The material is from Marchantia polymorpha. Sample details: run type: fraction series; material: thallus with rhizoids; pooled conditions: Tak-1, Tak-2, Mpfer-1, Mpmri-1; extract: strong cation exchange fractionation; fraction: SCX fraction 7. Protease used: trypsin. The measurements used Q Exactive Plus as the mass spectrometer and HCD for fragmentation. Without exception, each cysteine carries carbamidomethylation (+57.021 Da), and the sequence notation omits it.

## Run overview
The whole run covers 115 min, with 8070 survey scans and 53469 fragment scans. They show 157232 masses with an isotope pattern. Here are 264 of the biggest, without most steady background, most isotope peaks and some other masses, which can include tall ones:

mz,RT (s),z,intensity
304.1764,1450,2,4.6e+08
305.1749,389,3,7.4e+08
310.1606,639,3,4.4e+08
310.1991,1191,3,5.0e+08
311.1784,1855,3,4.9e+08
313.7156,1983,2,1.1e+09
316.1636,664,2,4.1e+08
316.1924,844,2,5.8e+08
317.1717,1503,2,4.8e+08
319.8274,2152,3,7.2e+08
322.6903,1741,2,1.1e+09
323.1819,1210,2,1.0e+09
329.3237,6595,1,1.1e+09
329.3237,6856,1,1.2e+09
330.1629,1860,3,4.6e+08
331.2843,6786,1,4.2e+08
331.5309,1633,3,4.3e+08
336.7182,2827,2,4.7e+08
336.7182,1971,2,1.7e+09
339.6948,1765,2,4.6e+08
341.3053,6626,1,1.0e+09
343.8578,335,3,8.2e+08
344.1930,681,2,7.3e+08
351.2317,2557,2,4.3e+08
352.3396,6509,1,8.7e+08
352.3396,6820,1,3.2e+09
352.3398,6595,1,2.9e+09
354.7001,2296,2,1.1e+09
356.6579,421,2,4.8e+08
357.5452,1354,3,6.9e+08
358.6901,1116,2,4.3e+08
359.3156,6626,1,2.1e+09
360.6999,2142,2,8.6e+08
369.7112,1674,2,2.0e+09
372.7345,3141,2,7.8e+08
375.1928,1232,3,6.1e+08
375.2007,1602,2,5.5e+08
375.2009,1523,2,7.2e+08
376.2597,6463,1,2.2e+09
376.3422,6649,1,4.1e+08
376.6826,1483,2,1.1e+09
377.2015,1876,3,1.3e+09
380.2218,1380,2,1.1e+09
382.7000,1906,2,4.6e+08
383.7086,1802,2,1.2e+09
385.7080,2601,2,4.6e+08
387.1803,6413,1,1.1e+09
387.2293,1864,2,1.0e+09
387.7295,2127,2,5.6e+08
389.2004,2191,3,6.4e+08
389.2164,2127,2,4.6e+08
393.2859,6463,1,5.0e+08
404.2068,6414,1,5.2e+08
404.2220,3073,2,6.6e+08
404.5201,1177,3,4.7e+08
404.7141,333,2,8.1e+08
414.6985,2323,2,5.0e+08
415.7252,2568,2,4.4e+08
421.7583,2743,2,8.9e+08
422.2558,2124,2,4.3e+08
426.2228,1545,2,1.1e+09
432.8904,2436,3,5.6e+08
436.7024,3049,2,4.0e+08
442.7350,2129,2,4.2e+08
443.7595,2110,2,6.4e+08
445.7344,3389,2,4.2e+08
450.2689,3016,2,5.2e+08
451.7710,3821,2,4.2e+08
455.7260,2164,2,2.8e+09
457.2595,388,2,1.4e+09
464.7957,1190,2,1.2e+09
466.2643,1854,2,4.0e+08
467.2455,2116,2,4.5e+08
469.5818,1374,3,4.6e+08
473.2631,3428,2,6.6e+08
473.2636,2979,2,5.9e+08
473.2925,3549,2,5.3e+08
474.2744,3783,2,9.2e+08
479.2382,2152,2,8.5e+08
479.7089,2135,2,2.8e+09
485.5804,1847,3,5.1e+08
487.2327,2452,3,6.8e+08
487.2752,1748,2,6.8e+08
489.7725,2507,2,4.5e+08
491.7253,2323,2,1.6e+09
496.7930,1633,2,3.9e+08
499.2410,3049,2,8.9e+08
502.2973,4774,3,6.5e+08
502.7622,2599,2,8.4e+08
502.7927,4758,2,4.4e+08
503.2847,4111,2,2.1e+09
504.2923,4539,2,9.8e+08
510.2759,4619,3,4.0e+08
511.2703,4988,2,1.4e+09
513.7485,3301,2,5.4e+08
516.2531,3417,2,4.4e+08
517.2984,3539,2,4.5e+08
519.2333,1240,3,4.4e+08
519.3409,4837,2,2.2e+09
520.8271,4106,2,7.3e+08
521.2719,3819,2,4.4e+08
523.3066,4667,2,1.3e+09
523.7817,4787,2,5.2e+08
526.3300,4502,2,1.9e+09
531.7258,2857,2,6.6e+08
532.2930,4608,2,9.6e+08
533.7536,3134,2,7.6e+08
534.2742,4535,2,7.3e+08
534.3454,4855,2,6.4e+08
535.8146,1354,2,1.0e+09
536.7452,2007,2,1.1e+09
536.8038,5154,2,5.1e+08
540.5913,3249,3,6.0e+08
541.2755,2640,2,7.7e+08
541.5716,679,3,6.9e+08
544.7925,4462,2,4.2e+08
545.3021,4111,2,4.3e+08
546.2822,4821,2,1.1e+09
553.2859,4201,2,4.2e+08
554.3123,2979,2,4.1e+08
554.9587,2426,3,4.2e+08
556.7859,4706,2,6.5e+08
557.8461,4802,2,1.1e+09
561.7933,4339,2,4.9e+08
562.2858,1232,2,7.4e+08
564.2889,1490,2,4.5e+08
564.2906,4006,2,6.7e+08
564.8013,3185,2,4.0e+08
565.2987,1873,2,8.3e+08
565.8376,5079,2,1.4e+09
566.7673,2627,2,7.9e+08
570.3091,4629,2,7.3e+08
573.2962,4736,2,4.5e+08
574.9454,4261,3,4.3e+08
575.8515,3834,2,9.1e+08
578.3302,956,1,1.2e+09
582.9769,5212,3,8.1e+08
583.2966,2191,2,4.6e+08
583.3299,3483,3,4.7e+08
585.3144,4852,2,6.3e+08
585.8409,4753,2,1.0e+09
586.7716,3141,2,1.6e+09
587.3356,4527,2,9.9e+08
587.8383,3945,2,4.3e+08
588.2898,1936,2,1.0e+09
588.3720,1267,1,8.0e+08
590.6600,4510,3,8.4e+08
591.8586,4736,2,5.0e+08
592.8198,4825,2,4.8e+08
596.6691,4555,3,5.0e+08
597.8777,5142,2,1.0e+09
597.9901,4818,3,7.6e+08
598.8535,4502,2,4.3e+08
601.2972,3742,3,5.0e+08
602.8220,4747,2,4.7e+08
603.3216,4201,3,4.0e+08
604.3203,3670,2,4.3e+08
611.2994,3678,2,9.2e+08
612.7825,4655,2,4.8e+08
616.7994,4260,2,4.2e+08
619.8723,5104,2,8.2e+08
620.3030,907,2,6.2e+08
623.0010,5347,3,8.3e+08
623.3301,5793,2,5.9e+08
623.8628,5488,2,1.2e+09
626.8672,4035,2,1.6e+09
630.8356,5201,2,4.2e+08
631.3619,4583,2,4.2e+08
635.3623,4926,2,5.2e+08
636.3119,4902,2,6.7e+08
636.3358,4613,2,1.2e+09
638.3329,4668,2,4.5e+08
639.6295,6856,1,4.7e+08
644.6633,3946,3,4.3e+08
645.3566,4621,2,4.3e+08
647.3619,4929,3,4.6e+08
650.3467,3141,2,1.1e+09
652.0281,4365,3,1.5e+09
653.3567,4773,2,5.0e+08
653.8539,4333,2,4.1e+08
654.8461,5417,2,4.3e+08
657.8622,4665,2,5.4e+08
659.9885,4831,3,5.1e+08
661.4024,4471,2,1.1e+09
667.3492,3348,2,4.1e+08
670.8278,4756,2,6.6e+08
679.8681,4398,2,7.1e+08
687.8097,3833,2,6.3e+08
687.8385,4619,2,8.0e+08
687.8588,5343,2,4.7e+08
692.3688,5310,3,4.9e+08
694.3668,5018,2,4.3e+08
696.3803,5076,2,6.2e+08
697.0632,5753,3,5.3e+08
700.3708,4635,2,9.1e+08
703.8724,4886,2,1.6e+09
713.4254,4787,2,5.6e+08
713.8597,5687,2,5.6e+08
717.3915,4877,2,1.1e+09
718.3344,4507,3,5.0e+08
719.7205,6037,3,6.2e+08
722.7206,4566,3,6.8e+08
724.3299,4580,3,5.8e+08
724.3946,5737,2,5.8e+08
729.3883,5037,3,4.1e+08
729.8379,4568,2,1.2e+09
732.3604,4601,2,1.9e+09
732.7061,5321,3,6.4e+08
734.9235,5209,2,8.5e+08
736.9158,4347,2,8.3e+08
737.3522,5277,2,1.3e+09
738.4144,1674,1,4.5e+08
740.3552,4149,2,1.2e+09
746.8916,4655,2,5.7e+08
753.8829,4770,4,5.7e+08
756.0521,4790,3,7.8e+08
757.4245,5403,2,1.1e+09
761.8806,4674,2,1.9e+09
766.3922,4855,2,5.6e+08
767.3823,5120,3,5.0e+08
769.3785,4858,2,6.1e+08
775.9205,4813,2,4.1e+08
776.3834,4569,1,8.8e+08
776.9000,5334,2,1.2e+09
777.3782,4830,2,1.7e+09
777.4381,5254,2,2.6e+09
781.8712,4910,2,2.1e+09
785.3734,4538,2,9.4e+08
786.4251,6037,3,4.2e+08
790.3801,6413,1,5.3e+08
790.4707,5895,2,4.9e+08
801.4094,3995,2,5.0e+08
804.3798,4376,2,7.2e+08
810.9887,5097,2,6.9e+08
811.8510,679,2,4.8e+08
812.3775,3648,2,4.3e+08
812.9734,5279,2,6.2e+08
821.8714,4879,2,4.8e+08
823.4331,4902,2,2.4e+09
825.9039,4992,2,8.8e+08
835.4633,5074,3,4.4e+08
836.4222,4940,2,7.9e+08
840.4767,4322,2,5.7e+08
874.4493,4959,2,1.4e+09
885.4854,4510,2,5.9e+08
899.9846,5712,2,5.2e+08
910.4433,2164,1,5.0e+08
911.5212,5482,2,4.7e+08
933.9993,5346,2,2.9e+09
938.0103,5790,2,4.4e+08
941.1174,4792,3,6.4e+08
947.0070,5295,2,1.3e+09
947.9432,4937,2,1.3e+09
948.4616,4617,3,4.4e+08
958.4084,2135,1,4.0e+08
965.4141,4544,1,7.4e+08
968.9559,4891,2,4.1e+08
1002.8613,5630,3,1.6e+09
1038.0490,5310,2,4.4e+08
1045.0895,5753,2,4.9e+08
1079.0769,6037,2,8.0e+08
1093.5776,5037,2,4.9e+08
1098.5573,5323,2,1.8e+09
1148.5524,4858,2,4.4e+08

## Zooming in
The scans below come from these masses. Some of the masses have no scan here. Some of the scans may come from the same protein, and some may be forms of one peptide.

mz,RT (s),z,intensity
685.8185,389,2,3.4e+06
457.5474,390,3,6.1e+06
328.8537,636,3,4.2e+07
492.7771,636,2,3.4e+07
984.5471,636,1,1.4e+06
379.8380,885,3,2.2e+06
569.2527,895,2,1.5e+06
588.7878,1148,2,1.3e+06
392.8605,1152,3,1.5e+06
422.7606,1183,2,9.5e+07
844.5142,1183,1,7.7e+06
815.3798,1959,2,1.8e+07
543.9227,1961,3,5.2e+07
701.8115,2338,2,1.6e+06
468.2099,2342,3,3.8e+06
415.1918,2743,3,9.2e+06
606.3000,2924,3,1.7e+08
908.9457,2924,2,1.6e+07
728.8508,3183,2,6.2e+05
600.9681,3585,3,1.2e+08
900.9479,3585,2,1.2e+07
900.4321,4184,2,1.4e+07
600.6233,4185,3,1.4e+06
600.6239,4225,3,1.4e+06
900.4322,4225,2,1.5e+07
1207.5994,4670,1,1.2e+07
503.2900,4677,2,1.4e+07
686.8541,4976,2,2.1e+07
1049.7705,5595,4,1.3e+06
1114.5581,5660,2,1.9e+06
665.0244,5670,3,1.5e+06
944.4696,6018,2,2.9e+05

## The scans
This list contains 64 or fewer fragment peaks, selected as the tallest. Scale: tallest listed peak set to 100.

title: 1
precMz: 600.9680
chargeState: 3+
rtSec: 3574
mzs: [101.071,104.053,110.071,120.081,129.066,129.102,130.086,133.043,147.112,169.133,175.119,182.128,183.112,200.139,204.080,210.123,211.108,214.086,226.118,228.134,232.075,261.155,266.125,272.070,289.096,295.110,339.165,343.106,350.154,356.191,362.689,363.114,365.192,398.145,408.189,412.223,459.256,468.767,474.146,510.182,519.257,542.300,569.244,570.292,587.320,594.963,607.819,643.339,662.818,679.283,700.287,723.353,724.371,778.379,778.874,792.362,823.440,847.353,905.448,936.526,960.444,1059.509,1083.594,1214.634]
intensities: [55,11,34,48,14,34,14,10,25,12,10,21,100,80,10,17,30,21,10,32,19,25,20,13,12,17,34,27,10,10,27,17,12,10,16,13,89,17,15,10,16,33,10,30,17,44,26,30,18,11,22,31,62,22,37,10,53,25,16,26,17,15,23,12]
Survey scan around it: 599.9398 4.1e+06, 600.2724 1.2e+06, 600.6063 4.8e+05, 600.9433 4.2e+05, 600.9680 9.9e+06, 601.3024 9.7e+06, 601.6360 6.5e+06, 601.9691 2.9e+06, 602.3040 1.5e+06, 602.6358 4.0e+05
Call: QVQCAMFIVHQPTNK
Certainty: confident
Peaks accounted for: y4 (459.256), a2 (200.139), y6 (724.371), a1 (101.071), y7 (823.440), imm(F) (120.081), precursor-H2O^3 (594.963), y13-NH3^2 (778.874), imm(H) (110.071), y1-H2O (129.102), b3-NH3 (339.165), y9^2 (542.300), b2 (228.134), y12^2 (723.353), y11^2 (643.339), y5-NH3 (570.292), b2-NH3 (211.108), y6^2 (362.689), y10^2 (607.819), y8 (936.526), y1 (147.112), b7-H2O (847.353), y2 (261.155), y9 (1083.594), y13-H2O^2 (778.379), b6-H2O (700.287), HQ internal (266.125), CA internal (232.075), b11-H2O^2 (662.818), b2-H2O (210.123), CAM internal (363.114), y8^2 (468.767), b8-H2O (960.444), b9-H2O (1059.509), y1-NH3 (130.086), y7^2 (412.223), VHQ internal (365.192), QC internal (289.096), y10 (1214.634), imm(M) (104.053), AMF internal (350.154), b3 (356.191), b5-H2O (569.244), imm(C(cam)) (133.043), QP internal (226.118), CA-CO internal (204.080), CAMF internal (510.182)

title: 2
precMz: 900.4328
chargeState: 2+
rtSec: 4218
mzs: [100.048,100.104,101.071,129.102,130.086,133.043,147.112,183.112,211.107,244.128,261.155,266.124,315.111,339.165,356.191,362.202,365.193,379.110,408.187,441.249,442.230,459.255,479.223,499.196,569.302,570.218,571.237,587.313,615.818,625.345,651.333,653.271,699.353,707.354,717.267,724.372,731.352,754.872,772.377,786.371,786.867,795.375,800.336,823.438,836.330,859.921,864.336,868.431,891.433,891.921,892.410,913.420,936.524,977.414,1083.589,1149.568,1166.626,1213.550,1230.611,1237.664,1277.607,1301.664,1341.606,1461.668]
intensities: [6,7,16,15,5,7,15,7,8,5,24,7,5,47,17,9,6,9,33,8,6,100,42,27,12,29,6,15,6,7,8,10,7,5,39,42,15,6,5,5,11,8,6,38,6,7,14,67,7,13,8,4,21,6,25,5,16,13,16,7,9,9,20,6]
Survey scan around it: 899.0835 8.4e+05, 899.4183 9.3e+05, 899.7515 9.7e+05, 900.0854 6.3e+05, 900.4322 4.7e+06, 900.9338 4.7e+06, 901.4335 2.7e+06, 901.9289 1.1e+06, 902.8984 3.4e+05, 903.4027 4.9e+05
Compared with scan 1, the neutral mass is about 1.03 Da lighter. Recurring here: scan 1's y1, y2, y4, y6, y7, y8 and y9.
Call: [-17.0265]-QVQCAM[+15.9949]FIVHQPTNK
Certainty: confident
Peaks accounted for: y4 (459.255), precursor-CH4SO^2 (868.431), b3 (339.165), y6 (724.372), b6 (717.267), y7 (823.438), b4 (499.196), y9 (1083.589), y2 (261.155), y8 (936.524), b11 (1341.606), imm(Q) (101.071), y10-CH4SO (1166.626), y5 (587.313), y1-H2O (129.102), y12^2 (731.352), y1 (147.112), b7 (864.336), precursor-NH3^2 (891.921), b10 (1213.550), y5-H2O (569.302), y13-NH3^2 (786.867), b6-CH4SO (653.271), y11 (1301.664), b11-CH4SO (1277.607), CAM[+15.9949] internal (379.110), y3 (362.202), y4-H2O (441.249), y13^2 (795.375), y11^2 (651.333), b2 (211.107), imm(C(cam)) (133.043), HQ internal (266.124), y12-CH4SO^2 (699.353), a2 (183.112), y11-CH4SO (1237.664), precursor-H2O^2 (891.433), b8 (977.414), b7-CH4SO (800.336), VHQ internal (365.193), y10^2 (615.818), y4-NH3 (442.230), y1-NH3 (130.086), y13-H2O^2 (786.371), y2-NH3 (244.128), b8-CH4SO (913.420)

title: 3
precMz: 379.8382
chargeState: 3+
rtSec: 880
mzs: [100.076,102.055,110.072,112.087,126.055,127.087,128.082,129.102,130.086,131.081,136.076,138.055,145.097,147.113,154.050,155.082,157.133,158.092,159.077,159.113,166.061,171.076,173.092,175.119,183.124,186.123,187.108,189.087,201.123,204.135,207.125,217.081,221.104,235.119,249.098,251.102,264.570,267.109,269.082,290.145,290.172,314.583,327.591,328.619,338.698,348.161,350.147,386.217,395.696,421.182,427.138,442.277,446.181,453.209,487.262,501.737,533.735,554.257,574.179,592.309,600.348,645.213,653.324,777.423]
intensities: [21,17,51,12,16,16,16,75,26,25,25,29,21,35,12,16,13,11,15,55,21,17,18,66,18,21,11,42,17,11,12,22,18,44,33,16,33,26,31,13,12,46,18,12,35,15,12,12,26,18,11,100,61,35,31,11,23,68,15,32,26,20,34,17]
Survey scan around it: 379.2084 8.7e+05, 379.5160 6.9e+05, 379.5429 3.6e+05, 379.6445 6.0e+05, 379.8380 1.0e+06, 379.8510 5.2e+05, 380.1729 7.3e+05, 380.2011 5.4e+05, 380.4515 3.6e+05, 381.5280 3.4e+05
Call: AM[+15.9949]EHVTYDR
Certainty: confident
Peaks accounted for: y4 (554.257), y1 (175.119), imm(H) (110.072), y3 (453.209), y5 (653.324), y6^2 (395.696), imm(Y) (136.076), y8^2 (533.735), b4-CH4SO (421.182), imm(E) (102.055), b2-CH4SO (155.082), y2 (290.145), imm(R-NH3) (112.087), y8-CH4SO^2 (501.737), y1-NH3 (158.092)

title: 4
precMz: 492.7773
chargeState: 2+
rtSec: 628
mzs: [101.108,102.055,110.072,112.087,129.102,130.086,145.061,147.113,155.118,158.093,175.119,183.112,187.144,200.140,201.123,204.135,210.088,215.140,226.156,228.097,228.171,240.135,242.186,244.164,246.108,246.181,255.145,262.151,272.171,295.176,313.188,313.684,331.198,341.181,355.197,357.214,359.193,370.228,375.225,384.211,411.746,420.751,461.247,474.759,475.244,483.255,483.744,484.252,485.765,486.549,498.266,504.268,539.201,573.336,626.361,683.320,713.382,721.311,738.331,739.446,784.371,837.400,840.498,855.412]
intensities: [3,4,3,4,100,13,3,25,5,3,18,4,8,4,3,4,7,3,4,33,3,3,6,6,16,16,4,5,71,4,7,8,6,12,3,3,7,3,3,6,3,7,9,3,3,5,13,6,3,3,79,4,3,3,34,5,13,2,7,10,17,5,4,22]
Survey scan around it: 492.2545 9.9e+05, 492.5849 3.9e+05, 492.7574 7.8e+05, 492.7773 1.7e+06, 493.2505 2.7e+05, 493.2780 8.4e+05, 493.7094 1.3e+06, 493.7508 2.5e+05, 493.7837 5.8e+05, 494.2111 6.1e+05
Call: GSTIKPEPR
Certainty: confident
Peaks accounted for: y4 (498.266), y2 (272.171), y5 (626.361), b3-H2O (228.097), y1 (175.119), b3 (246.108), b7 (713.382), b4-H2O (341.181), y6 (739.446), y5^2 (313.684), TI-CO internal (187.144), y7^2 (420.751), b4 (359.193), a4 (331.198), IK internal (242.186), y2-NH3 (255.145), imm(E) (102.055), imm(R-NH3) (112.087), y7 (840.498), KP internal (226.156), y7-H2O^2 (411.746), TI internal (215.140), b2 (145.061), y6^2 (370.228), KPE internal (355.197), imm(K) (101.108), y1-NH3 (158.093)

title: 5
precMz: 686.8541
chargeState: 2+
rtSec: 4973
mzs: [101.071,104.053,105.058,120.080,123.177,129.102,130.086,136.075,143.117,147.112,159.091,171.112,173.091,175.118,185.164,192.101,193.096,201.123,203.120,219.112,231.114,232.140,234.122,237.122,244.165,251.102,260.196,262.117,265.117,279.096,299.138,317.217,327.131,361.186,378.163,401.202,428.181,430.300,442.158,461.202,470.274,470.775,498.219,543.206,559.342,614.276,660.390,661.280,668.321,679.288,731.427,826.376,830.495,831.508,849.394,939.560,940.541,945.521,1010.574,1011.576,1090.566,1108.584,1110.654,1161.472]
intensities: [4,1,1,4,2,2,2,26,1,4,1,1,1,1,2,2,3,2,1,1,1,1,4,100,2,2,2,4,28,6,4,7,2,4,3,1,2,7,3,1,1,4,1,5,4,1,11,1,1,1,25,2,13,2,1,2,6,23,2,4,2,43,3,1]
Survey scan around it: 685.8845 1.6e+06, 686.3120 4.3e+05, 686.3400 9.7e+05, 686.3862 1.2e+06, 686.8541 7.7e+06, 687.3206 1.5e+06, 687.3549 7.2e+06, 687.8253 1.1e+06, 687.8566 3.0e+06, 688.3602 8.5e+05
Call: TYYDVATELGLK
Certainty: confident
Peaks accounted for: a2 (237.122), y10 (1108.584), b2 (265.117), imm(Y) (136.075), y7 (731.427), y9 (945.521), y8 (830.495), y6 (660.390), y4 (430.300), y3 (317.217), YD internal (279.096), b4 (543.206), y5 (559.342), y1 (147.112), YY-CO internal (299.138), YYD internal (442.158), YDV internal (378.163), y1-H2O (129.102), y1-NH3 (130.086), YY internal (327.131), YD-CO internal (251.102), b3 (428.181), y10-H2O (1090.566), y2 (260.196), VA internal (171.112), AT internal (173.091), VA-CO internal (143.117), VATE internal (401.202)

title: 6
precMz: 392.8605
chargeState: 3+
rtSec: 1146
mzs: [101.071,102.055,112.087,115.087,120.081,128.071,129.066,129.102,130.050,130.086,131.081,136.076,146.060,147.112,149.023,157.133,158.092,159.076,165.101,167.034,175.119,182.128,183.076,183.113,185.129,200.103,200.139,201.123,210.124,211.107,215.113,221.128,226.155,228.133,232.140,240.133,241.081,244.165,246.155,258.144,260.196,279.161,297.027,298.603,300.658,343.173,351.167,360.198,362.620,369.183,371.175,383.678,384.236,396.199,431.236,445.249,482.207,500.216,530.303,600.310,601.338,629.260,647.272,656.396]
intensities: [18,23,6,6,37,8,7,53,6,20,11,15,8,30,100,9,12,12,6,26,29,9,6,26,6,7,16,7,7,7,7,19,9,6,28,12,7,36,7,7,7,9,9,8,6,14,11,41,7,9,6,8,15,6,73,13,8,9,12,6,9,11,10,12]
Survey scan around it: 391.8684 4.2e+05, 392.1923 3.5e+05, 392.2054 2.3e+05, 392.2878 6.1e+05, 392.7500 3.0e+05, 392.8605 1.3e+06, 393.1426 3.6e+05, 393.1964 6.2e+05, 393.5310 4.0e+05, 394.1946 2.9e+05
Call: EKMEEVAQGR
Certainty: confident
Peaks accounted for: y4 (431.236), y3 (360.198), y1 (175.119), y2 (232.140), a1 (102.055), imm(Q) (101.071), y3-NH3 (343.173), y5 (530.303), b2-H2O (240.133), y1-NH3 (158.092), b5-H2O (629.260), b5 (647.272), b4-H2O (500.216), y2-NH3 (215.113), b2 (258.144), imm(R-NH3) (112.087), b3-H2O (371.175)

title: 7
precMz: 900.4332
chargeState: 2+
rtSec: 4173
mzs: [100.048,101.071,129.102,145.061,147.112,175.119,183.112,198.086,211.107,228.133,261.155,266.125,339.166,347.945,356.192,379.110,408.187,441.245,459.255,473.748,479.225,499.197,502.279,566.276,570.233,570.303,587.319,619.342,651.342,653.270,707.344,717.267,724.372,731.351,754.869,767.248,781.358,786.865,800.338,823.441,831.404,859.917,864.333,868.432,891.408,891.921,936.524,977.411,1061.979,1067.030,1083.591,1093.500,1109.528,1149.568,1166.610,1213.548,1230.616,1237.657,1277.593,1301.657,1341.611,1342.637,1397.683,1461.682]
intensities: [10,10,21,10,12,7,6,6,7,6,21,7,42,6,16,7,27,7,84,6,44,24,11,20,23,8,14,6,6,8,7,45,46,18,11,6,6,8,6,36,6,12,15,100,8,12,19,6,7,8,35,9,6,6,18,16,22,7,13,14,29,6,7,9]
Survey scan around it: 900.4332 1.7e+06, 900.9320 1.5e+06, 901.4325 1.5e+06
The same precursor as scan 2. Shared peaks include that scan's y5, y6, y7, y8, y9, y11, y11^2 and y12^2.
Call: [-17.0265]-QVQCAM[+15.9949]FIVHQPTNK
Certainty: confident
Peaks accounted for: precursor-CH4SO^2 (868.432), y4 (459.255), y6 (724.372), b6 (717.267), b3 (339.166), y7 (823.441), y9 (1083.591), b11 (1341.611), b4 (499.197), b5 (570.233), y2 (261.155), y1-H2O (129.102), y8 (936.524), y12^2 (731.351), b10 (1213.548), b7 (864.333), y5 (587.319), y11 (1301.657), y1 (147.112), precursor-NH3^2 (891.921), imm(Q) (101.071), y12 (1461.682), b6-CH4SO (653.270), y13-NH3^2 (786.865), CAM[+15.9949] internal (379.110), b2 (211.107), HQ internal (266.125), y4-H2O (441.245), y6-NH3 (707.344), a2 (183.112), y11^2 (651.342), b7-CH4SO (800.338), VQ internal (228.133), b8 (977.411)

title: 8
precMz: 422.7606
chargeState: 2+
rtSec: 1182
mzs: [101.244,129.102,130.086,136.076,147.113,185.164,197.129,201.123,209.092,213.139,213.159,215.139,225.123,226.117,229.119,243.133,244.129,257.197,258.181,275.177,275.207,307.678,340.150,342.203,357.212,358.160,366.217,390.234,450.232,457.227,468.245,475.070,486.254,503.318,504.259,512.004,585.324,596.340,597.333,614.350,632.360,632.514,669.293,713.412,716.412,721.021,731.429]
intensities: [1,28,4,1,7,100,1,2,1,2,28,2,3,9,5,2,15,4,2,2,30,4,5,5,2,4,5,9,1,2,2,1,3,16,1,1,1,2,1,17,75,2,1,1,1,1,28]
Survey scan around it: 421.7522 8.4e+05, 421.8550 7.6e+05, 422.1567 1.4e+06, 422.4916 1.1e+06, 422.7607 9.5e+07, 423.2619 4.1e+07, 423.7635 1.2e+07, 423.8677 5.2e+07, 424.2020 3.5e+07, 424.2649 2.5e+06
Call: LVELDKK
Certainty: confident
Peaks accounted for: a2 (185.164), y5 (632.360), y2 (275.207), y6 (731.429), y1-H2O (129.102), b2 (213.159), y5-H2O (614.350), y4 (503.318), DK internal (244.129), y3 (390.234), y1 (147.113), VE internal (229.119), b3 (342.203), y6^2 (366.217), ELD-H2O internal (340.150), y2-H2O (257.197), y1-NH3 (130.086), ELD internal (358.160), y5-H2O^2 (307.678), ELDK internal (486.254), EL-H2O internal (225.123), VE-CO internal (201.123), y6-H2O^2 (357.212), VELD internal (457.227), EL internal (243.133), EL-CO internal (215.139), y2-NH3 (258.181), y6-H2O (713.412)

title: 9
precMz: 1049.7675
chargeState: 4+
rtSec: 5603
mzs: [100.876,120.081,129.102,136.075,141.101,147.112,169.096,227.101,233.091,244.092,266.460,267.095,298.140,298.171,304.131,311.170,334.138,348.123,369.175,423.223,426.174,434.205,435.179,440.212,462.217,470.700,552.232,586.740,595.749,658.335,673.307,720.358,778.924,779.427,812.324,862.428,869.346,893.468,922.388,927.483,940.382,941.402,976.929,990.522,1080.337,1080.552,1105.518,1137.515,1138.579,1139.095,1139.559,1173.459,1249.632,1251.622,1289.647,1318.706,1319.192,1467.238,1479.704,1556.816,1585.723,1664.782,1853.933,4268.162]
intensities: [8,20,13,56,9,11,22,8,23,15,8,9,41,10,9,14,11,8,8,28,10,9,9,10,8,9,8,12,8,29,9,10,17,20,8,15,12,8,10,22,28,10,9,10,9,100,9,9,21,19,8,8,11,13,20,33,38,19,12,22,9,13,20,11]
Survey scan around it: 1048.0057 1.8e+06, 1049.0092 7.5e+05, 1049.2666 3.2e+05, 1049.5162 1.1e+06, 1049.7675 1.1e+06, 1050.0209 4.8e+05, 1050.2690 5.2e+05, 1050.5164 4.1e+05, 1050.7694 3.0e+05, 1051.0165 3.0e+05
Call: unassigned

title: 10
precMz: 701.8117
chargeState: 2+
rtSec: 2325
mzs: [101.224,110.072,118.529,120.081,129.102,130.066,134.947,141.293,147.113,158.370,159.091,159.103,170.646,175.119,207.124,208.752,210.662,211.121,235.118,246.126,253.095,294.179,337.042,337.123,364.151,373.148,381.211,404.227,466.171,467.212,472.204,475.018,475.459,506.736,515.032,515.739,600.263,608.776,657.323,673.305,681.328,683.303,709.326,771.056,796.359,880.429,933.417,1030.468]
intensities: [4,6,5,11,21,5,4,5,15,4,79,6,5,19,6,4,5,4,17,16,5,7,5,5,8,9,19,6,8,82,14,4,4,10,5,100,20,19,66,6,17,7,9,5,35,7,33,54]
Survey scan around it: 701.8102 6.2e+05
Call: ADWPHDNYTQR
Certainty: confident
Peaks accounted for: y8^2 (515.739), y7^2 (467.212), imm(W) (159.091), y8 (1030.468), y6 (796.359), y7 (933.417), y9-NH3^2 (600.263), y1 (175.119), y9^2 (608.776), y5 (681.328), PH internal (235.118), y8-H2O^2 (506.736), b3 (373.148), imm(H) (110.072), PH-CO internal (207.124), y3 (404.227), HD internal (253.095)

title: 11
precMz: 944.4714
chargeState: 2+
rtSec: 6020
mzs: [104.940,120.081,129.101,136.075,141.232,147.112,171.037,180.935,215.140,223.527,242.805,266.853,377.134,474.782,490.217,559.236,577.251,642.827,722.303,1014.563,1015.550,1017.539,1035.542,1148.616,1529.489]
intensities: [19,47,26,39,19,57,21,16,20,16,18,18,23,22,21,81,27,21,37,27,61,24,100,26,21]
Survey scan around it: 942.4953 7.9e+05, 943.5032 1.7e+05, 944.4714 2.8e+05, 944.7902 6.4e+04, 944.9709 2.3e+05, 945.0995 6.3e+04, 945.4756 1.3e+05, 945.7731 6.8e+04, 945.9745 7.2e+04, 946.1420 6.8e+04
Call: unassigned

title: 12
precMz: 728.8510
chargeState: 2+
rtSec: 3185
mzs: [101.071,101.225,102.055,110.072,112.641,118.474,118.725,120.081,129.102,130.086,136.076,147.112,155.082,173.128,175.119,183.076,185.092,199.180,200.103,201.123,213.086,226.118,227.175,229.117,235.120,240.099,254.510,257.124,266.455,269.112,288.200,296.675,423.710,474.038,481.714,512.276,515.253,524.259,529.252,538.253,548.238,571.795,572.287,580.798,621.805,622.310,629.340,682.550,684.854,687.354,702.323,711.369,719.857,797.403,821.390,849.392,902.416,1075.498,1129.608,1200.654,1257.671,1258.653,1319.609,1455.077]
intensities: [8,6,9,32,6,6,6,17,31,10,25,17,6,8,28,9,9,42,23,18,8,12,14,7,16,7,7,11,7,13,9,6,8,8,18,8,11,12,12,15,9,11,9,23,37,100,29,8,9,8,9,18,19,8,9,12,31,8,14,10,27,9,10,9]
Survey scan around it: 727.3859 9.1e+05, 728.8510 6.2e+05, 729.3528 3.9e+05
Call: unknown

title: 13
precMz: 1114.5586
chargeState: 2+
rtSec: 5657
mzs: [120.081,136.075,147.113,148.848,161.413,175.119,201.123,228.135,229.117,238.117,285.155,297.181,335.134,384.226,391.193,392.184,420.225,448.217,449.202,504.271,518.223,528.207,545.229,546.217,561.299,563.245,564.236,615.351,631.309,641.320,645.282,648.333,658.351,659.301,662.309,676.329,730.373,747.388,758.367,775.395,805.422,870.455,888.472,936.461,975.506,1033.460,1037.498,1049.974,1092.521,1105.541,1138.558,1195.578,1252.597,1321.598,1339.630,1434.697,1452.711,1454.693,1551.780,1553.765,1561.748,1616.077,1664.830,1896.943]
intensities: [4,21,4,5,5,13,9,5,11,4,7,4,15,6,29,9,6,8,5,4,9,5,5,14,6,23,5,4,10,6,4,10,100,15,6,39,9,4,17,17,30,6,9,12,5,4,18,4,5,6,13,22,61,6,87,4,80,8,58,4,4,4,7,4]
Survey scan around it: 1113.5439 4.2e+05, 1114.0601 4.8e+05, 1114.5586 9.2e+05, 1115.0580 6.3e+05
Call: unidentified

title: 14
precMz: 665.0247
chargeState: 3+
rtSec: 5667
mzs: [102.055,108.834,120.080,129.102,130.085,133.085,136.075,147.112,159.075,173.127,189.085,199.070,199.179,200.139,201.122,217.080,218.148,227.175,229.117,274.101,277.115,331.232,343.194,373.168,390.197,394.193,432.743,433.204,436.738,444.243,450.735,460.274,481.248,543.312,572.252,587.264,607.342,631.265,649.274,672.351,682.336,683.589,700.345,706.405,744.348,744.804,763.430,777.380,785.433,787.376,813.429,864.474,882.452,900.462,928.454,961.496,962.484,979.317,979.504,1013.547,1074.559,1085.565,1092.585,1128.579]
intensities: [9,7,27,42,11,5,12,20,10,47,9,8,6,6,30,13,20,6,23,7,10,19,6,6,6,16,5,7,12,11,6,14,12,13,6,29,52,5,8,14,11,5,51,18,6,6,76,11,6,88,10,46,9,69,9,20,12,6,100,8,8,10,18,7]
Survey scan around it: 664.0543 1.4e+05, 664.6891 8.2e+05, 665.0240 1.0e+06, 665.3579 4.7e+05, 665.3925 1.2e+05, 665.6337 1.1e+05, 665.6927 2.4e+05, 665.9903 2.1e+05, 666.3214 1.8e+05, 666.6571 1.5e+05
Call: TVKDVEDLLDTGVFELAK via the M+1 peak
Certainty: confident
Peaks accounted for: y9 (979.504), b7 (787.376), y7 (763.430), b8 (900.462), y5 (607.342), a2 (173.127), y8 (864.474), y1-H2O (129.102), b2 (201.122), imm(F) (120.080), VE internal (229.117), y1 (147.112), y2 (218.148), y9-H2O (961.496), y3 (331.232), y10 (1092.585), y6 (706.405), b7^2 (394.193), y4 (460.274), b6 (672.351), b5 (543.312), DT internal (217.080), y9-NH3 (962.484), y9-H2O^2 (481.248), y1-NH3 (130.085), b4 (444.243), FE internal (277.115), TG internal (159.075), b8-H2O (882.452), imm(E) (102.055), DT-CO internal (189.085), b9 (1013.547), DT-H2O internal (199.070), b10 (1128.579), DTG internal (274.101), GVFE internal (433.204), LL-CO internal (199.179), DTGV internal (373.168), LL internal (227.175), FEL internal (390.197), VKD internal (343.194), b8^2 (450.735), y2-H2O (200.139), y8^2 (432.743)

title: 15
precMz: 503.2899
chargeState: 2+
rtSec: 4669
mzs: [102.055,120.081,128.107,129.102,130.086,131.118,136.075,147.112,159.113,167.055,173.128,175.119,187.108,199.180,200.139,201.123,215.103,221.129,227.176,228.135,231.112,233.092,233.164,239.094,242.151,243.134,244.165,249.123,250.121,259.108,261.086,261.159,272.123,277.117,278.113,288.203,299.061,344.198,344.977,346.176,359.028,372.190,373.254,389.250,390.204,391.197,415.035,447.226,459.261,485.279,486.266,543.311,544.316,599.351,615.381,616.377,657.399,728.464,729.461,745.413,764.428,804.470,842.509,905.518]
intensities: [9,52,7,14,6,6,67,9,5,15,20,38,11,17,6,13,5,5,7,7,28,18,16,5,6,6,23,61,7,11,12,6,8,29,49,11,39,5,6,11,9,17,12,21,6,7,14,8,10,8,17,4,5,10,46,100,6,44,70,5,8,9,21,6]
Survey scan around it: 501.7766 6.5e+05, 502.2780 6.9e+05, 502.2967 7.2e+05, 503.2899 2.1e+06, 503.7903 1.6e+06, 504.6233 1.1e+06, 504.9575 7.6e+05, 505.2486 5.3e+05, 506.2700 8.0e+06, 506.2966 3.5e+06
Call: YNLLEVVR
Certainty: leaning
Competing matches: EFLLNTLR (doubtful)
Peaks accounted for under the best match: imm(Y) (136.075), b2 (278.113), y5 (615.381), y6 (728.464), y1 (175.119), y7 (842.509), b4-H2O (486.266), b2-NH3 (261.086), y3 (373.254), imm(E) (102.055), b3 (391.197), a2 (250.121)

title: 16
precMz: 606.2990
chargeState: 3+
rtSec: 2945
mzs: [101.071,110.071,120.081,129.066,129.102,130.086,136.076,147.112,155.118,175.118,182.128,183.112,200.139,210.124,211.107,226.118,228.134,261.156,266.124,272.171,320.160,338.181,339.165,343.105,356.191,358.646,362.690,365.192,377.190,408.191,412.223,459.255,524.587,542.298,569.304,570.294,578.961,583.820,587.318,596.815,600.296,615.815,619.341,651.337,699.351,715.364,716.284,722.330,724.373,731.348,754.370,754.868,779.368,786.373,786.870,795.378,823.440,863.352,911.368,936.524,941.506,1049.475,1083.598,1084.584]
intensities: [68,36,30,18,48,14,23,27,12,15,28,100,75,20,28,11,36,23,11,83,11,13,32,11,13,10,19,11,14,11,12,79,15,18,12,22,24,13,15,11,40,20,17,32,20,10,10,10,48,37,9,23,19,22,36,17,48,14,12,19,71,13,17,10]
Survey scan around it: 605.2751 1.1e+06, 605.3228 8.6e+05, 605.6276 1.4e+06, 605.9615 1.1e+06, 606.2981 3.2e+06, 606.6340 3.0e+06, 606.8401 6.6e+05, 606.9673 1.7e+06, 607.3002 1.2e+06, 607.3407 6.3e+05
Compared with scan 1, this peptide measures about 15.99 Da heavier. The peaks in common include that scan's y4, y6, y6^2, y7, y7^2, y8, y9 and y9^2. Shifted by that mass, divided by the ion's charge: scan 1's y10^2 to 615.815, y11^2 to 651.337, y12^2 to 731.348.
Call: QVQCAM[+15.9949]FIVHQPTNK
Certainty: confident
Peaks accounted for: y4 (459.255), a2 (200.139), a1 (101.071), y1-H2O (129.102), y7 (823.440), y6 (724.373), precursor-H2O^3 (600.296), y12^2 (731.348), y13-NH3^2 (786.870), b2 (228.134), imm(H) (110.071), b3-NH3 (339.165), y11^2 (651.337), imm(F) (120.081), b2-NH3 (211.107), y1 (147.112), y2 (261.156), y13-H2O^2 (786.373), y5-NH3 (570.294), y12-CH4SO^2 (699.351), b2-H2O (210.124), y10^2 (615.815), y6^2 (362.690), y8 (936.524), y9^2 (542.298), y9 (1083.598), y11-CH4SO^2 (619.341), y13^2 (795.378), y5 (587.318), b7-H2O (863.352), y1-NH3 (130.086), b3-H2O (338.181), y10-CH4SO^2 (583.820), b3 (356.191), y7^2 (412.223), y5-H2O (569.304), HQ internal (266.124), VHQ internal (365.192), QP internal (226.118), b6-H2O (716.284)

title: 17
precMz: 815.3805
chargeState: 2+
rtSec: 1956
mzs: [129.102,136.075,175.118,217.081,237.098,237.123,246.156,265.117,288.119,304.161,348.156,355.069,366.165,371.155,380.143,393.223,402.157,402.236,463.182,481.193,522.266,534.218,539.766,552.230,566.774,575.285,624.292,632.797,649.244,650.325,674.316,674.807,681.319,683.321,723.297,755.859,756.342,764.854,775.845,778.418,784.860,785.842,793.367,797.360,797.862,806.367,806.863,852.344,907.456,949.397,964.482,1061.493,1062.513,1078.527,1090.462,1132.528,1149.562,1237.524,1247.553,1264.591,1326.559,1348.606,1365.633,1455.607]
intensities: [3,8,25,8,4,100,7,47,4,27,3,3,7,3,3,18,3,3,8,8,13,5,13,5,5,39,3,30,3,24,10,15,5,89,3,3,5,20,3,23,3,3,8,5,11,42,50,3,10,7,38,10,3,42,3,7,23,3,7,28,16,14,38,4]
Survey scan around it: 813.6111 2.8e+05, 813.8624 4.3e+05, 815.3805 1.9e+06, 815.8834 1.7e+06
Call: TYTDANGEKQEFAR
Certainty: confident
Peaks accounted for: a2 (237.123), y12^2 (683.321), precursor-NH3^2 (806.863), b2 (265.117), y9 (1078.527), precursor-H2O^2 (806.367), y10^2 (575.285), y8 (964.482), y12 (1365.633), y11^2 (632.797), y11 (1264.591), y1 (175.118), y5 (650.325), y6 (778.418), y10 (1149.562), y13^2 (764.854), y3 (393.223), y12-NH3^2 (674.807), y12-NH3 (1348.606), y4 (522.266), y9^2 (539.766), y9-NH3 (1061.493), y12-H2O^2 (674.316), y7 (907.456), imm(Y) (136.075), b4-H2O (463.182), TD internal (217.081), b4 (481.193), y10-NH3 (1132.528), y2 (246.156), b3 (366.165), y11-NH3 (1247.553), b5 (552.230), b5-H2O (534.218), y13-NH3^2 (756.342), y10-NH3^2 (566.774), TDA internal (288.119), b11 (1237.524), b7 (723.297), b3-H2O (348.156), b6-NH3 (649.244), YTD internal (380.143)
Likely also present: RPYEGGSSDYVDER, charge 2, m/z 815.36; its peaks: y2 (304.161), y5 (681.319), b9 (949.397), b12 (1326.559), b13 (1455.607)

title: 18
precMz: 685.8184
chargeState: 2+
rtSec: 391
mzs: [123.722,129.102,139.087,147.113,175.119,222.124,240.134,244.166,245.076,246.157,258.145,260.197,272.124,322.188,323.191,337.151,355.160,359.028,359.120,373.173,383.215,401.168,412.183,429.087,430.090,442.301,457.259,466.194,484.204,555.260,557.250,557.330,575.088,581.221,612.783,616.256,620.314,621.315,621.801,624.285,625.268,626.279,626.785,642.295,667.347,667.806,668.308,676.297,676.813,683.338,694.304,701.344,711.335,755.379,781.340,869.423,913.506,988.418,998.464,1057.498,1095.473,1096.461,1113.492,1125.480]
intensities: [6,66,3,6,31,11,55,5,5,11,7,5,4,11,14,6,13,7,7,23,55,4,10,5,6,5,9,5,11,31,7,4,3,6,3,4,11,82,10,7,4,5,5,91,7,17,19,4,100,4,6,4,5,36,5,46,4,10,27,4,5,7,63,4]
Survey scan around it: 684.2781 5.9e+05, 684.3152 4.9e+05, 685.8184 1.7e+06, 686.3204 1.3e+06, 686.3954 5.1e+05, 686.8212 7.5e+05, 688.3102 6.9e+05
Call: EKDENLSGDHAR
Certainty: confident
Peaks accounted for: precursor-H2O^2 (676.813), y6 (642.295), y10 (1113.492), b2-H2O (240.134), y3 (383.215), y8 (869.423), y7 (755.379), y1 (175.119), y5 (555.260), y9 (998.464), b3 (373.173), b3-H2O (355.160), b4-H2O (484.204), y2 (246.157), b9 (988.418), y10-NH3 (1096.461), DEN internal (359.120), b2 (258.145), y10^2 (557.250), y6-H2O (624.285), DE internal (245.076), b6-H2O (711.335), y10-H2O (1095.473), b10 (1125.480), b5 (616.256), y6-NH3 (625.268), y11-NH3^2 (612.783)

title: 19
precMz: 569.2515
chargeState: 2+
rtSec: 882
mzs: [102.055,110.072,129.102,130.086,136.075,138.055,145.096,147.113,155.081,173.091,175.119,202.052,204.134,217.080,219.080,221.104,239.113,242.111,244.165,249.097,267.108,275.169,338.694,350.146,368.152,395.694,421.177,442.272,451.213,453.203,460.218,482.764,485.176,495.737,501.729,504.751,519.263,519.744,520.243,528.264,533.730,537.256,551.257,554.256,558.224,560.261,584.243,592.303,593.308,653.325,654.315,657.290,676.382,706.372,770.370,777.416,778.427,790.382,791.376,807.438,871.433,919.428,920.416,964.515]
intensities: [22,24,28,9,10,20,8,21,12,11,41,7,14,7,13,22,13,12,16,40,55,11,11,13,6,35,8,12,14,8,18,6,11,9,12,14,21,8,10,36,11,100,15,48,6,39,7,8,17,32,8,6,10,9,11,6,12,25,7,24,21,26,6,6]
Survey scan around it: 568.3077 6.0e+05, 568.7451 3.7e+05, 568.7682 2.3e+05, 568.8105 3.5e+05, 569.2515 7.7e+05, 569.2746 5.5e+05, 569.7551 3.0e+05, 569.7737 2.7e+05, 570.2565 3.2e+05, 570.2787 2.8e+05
The same neutral mass as scan 3, in a different charge state and at about the same time. Recurring here: that scan's y1, y3, y4, y5, y6^2 and y8^2.
Call: AM[+15.9949]EHVTYDR
Certainty: confident
Peaks accounted for: precursor-CH4SO^2 (537.256), y4 (554.256), y1 (175.119), y6^2 (395.694), y5 (653.325), y7 (919.428), y6 (790.382), imm(H) (110.072), imm(E) (102.055), y7^2 (460.218), y7-H2O^2 (451.213), b2 (219.080), b2-CH4SO (155.081), b4 (485.176), y8^2 (533.730), imm(Y) (136.075), y3 (453.203), b5 (584.243)

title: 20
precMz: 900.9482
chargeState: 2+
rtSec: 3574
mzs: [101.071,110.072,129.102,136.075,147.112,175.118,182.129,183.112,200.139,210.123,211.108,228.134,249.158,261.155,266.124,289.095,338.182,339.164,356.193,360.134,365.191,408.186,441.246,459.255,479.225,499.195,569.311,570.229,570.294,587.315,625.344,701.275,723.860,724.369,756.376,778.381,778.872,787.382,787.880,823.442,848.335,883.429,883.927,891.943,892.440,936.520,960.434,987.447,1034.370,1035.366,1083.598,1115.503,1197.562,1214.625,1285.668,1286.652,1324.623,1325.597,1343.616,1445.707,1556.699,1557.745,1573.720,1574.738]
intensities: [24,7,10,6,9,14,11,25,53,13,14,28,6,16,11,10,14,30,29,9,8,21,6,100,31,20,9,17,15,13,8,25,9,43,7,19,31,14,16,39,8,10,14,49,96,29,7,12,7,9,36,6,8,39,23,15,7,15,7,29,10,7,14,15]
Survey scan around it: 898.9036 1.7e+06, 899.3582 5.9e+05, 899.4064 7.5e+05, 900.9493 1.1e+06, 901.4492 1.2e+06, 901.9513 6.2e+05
The same neutral mass as scan 1, at another charge and at about the same time. Recurring here: that scan's y1, y2, y4, y6, y7, y8, y9 and y10.
Call: QVQCAMFIVHQPTNK
Certainty: confident
Peaks accounted for: y4 (459.255), precursor-NH3^2 (892.440), a2 (200.139), precursor-H2O^2 (891.943), y6 (724.369), y10 (1214.625), y7 (823.442), y9 (1083.598), y13-NH3^2 (778.872), b3-NH3 (339.164), b3 (356.193), y8 (936.520), y12 (1445.707), b2 (228.134), b6-NH3 (701.275), a1 (101.071), y11 (1285.668), b4-NH3 (499.195), y13-H2O^2 (778.381), b5-NH3 (570.229), y13^2+i (787.880), y2 (261.155), b11-NH3 (1325.597), y5-NH3 (570.294), b2-NH3 (211.108), y13^2 (787.382), b3-H2O (338.182), y5 (587.315), b2-H2O (210.123), HQ internal (266.124), y1-H2O (129.102), QC internal (289.095), y5-H2O (569.311), y1 (147.112), QCA internal (360.134), b10-NH3 (1197.562), b7-NH3 (848.335), VHQ internal (365.191), imm(H) (110.072), b11-H2O (1324.623), b8-H2O (960.434), y4-H2O (441.246)

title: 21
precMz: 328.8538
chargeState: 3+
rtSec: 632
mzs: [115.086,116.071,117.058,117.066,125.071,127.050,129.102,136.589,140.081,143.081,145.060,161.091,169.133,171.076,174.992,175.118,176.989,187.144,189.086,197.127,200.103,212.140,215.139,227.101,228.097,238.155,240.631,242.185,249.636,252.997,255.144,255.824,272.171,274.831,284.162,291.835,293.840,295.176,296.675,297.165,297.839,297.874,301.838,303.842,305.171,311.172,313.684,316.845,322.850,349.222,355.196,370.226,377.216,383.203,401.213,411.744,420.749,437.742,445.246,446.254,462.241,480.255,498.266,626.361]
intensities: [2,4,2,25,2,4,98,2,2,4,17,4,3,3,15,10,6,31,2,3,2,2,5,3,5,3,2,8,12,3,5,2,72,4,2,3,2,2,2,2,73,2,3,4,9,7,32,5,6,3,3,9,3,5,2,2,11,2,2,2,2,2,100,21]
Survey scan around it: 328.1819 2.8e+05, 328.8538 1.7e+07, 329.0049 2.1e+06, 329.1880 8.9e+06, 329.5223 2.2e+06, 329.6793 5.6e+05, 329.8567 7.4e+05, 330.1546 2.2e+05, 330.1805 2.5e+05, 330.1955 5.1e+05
Same neutral mass as scan 4, at another charge and at about the same time. Recurring here: that scan's b2, y1, y2, y4, y5, y5^2, y6^2 and y7^2.
Call: GSTIKPEPR
Certainty: confident
Peaks accounted for: y4 (498.266), y2 (272.171), y5^2 (313.684), TI-CO internal (187.144), a2 (117.066), y5 (626.361), b2 (145.060), y4^2 (249.636), y7^2 (420.749), y1 (175.118), y6^2 (370.226), y5-NH3^2 (305.171), IK internal (242.185), precursor-H2O^3 (322.850), y2-NH3 (255.144), y3-H2O (383.203), TI internal (215.139), b3-H2O (228.097), ST-CO internal (161.091), b2-H2O (127.050), TI-H2O internal (197.127), PE internal (227.101), ST-H2O internal (171.076), KPE internal (355.196), b6-NH3^2 (284.162), y2^2 (136.589), y4-H2O^2 (240.631), y3 (401.213), ST internal (189.086), y7-H2O^2 (411.744), y4-H2O (480.255)

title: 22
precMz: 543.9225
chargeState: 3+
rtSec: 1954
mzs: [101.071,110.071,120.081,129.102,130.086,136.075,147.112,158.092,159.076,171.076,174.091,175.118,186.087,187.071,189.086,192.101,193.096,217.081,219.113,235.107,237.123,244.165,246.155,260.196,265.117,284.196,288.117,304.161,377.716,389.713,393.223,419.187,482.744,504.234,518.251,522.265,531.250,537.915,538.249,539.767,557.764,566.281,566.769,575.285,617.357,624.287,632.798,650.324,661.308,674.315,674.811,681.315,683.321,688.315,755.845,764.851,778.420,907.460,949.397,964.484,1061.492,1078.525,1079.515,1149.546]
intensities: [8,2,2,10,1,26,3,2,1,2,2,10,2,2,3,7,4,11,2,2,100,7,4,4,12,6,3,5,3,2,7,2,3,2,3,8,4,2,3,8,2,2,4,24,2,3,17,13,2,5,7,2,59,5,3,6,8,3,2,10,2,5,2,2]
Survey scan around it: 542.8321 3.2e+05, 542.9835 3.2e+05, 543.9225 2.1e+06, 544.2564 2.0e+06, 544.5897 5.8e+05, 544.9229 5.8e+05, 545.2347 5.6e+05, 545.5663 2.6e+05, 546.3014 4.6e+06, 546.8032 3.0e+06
The same neutral mass as scan 17, at another charge and at about the same time. Shared peaks include that scan's y7, y8, y9, y9^2, y10^2, y11^2, y12^2 and y13^2.
Call: TYTDANGEKQEFAR
Certainty: confident
Peaks accounted for: a2 (237.123), y12^2 (683.321), imm(Y) (136.075), y10^2 (575.285), y11^2 (632.798), y5 (650.324), b2 (265.117), TD internal (217.081), y8 (964.484), y1 (175.118), y9^2 (539.767), y6 (778.420), y4 (522.265), imm(Q) (101.071), y12-NH3^2 (674.811), y3 (393.223), y13^2 (764.851), y12-H2O^2 (674.315), y9 (1078.525), y10-NH3^2 (566.769), y2 (246.155), y9-NH3^2 (531.250), y7 (907.460), y13-H2O^2 (755.845), y8^2 (482.744), y11-NH3^2 (624.287), precursor-NH3^3 (538.249), TD-CO internal (189.086), TDA internal (288.117), imm(F) (120.081), DA internal (187.071), y6^2 (389.713), y9-NH3 (1061.492), precursor-H2O^3 (537.915), y1-NH3 (158.092), AN internal (186.087), FA internal (219.113), y10-H2O^2 (566.281), DA-CO internal (159.076)
Likely also present: RPYEGGSSDYVDER, charge 3, m/z 543.91; its peaks: y2 (304.161), y3 (419.187), y4 (518.251), y5 (681.315), b9 (949.397)

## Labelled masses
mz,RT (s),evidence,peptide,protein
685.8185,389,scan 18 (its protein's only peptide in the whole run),EKDENLSGDHAR,DNA topoisomerase 2 (A0A176VGU6) (rests on one peptide)
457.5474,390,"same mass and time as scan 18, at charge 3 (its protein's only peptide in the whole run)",EKDENLSGDHAR,DNA topoisomerase 2 (A0A176VGU6) (rests on one peptide)
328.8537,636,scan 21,GSTIKPEPR,Glutamate decarboxylase (A0AAF6BLQ4)
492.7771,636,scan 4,GSTIKPEPR,Glutamate decarboxylase (A0AAF6BLQ4)
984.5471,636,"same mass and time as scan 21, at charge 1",GSTIKPEPR,Glutamate decarboxylase (A0AAF6BLQ4)
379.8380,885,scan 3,AM[+15.9949]EHVTYDR,Glutamate decarboxylase (A0AAF6BLQ4)
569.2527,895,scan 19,AM[+15.9949]EHVTYDR,Glutamate decarboxylase (A0AAF6BLQ4)
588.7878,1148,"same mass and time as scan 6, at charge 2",EKMEEVAQGR,Peptidase S49 domain-containing protein (A0A176VXB6)
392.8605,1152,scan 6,EKMEEVAQGR,Peptidase S49 domain-containing protein (A0A176VXB6)
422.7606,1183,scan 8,LVELDKK,Glutamate decarboxylase (A0AAF6BLQ4)
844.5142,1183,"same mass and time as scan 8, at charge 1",LVELDKK,Glutamate decarboxylase (A0AAF6BLQ4)
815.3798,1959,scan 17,TYTDANGEKQEFAR,Glutamate decarboxylase (A0AAF6BLQ4)
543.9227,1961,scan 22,TYTDANGEKQEFAR,Glutamate decarboxylase (A0AAF6BLQ4)
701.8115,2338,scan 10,ADWPHDNYTQR,Glutamate decarboxylase (A0AAF6BLQ4)
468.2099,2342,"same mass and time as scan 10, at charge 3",ADWPHDNYTQR,Glutamate decarboxylase (A0AAF6BLQ4)
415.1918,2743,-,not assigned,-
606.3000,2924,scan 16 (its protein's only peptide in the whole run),QVQCAM[+15.9949]FIVHQPTNK,RBCS (rests on one peptide)
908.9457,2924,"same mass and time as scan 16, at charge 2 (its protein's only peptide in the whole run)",QVQCAM[+15.9949]FIVHQPTNK,RBCS (rests on one peptide)
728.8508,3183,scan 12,not assigned,-
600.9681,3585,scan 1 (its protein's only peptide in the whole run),QVQCAMFIVHQPTNK,RBCS (rests on one peptide)
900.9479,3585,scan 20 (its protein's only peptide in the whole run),QVQCAMFIVHQPTNK,RBCS (rests on one peptide)
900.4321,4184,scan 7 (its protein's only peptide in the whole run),[-17.0265]-QVQCAM[+15.9949]FIVHQPTNK,RBCS (rests on one peptide)
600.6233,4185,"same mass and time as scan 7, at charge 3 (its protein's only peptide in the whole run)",[-17.0265]-QVQCAM[+15.9949]FIVHQPTNK,RBCS (rests on one peptide)
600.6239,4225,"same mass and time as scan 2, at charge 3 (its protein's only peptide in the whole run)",[-17.0265]-QVQCAM[+15.9949]FIVHQPTNK,RBCS (rests on one peptide)
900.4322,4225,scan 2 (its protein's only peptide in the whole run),[-17.0265]-QVQCAM[+15.9949]FIVHQPTNK,RBCS (rests on one peptide)
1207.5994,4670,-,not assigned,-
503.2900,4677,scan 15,YNLLEVVR (uncertain),"Glutamate decarboxylase (A0AAF6BLQ4), if the peptide is right"
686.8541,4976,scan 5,TYYDVATELGLK,Glutamate decarboxylase (A0AAF6BLQ4)
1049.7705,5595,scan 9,not assigned,-
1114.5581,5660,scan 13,not assigned,-
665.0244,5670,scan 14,TVKDVEDLLDTGVFELAK via the M+1 peak,Peptidase S49 domain-containing protein (A0A176VXB6)
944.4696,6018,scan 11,not assigned,-

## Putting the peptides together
- Scans 3, 4, 5, 8, 10, 17, 19, 21 and 22: 6 peptides of Glutamate decarboxylase (Mp_5g24130, A0AAF6BLQ4). These scans cover residues 179-189, 244-252, 299-310, 392-405, 544-550 and 611-619 of its 651 residues. Scan 15 may belong here too.
- Scans 6 and 14: 2 peptides of Peptidase S49 domain-containing protein (AXG93_458s1030, A0A176VXB6). These scans cover residues 476-493 and 728-737 of its 854 residues.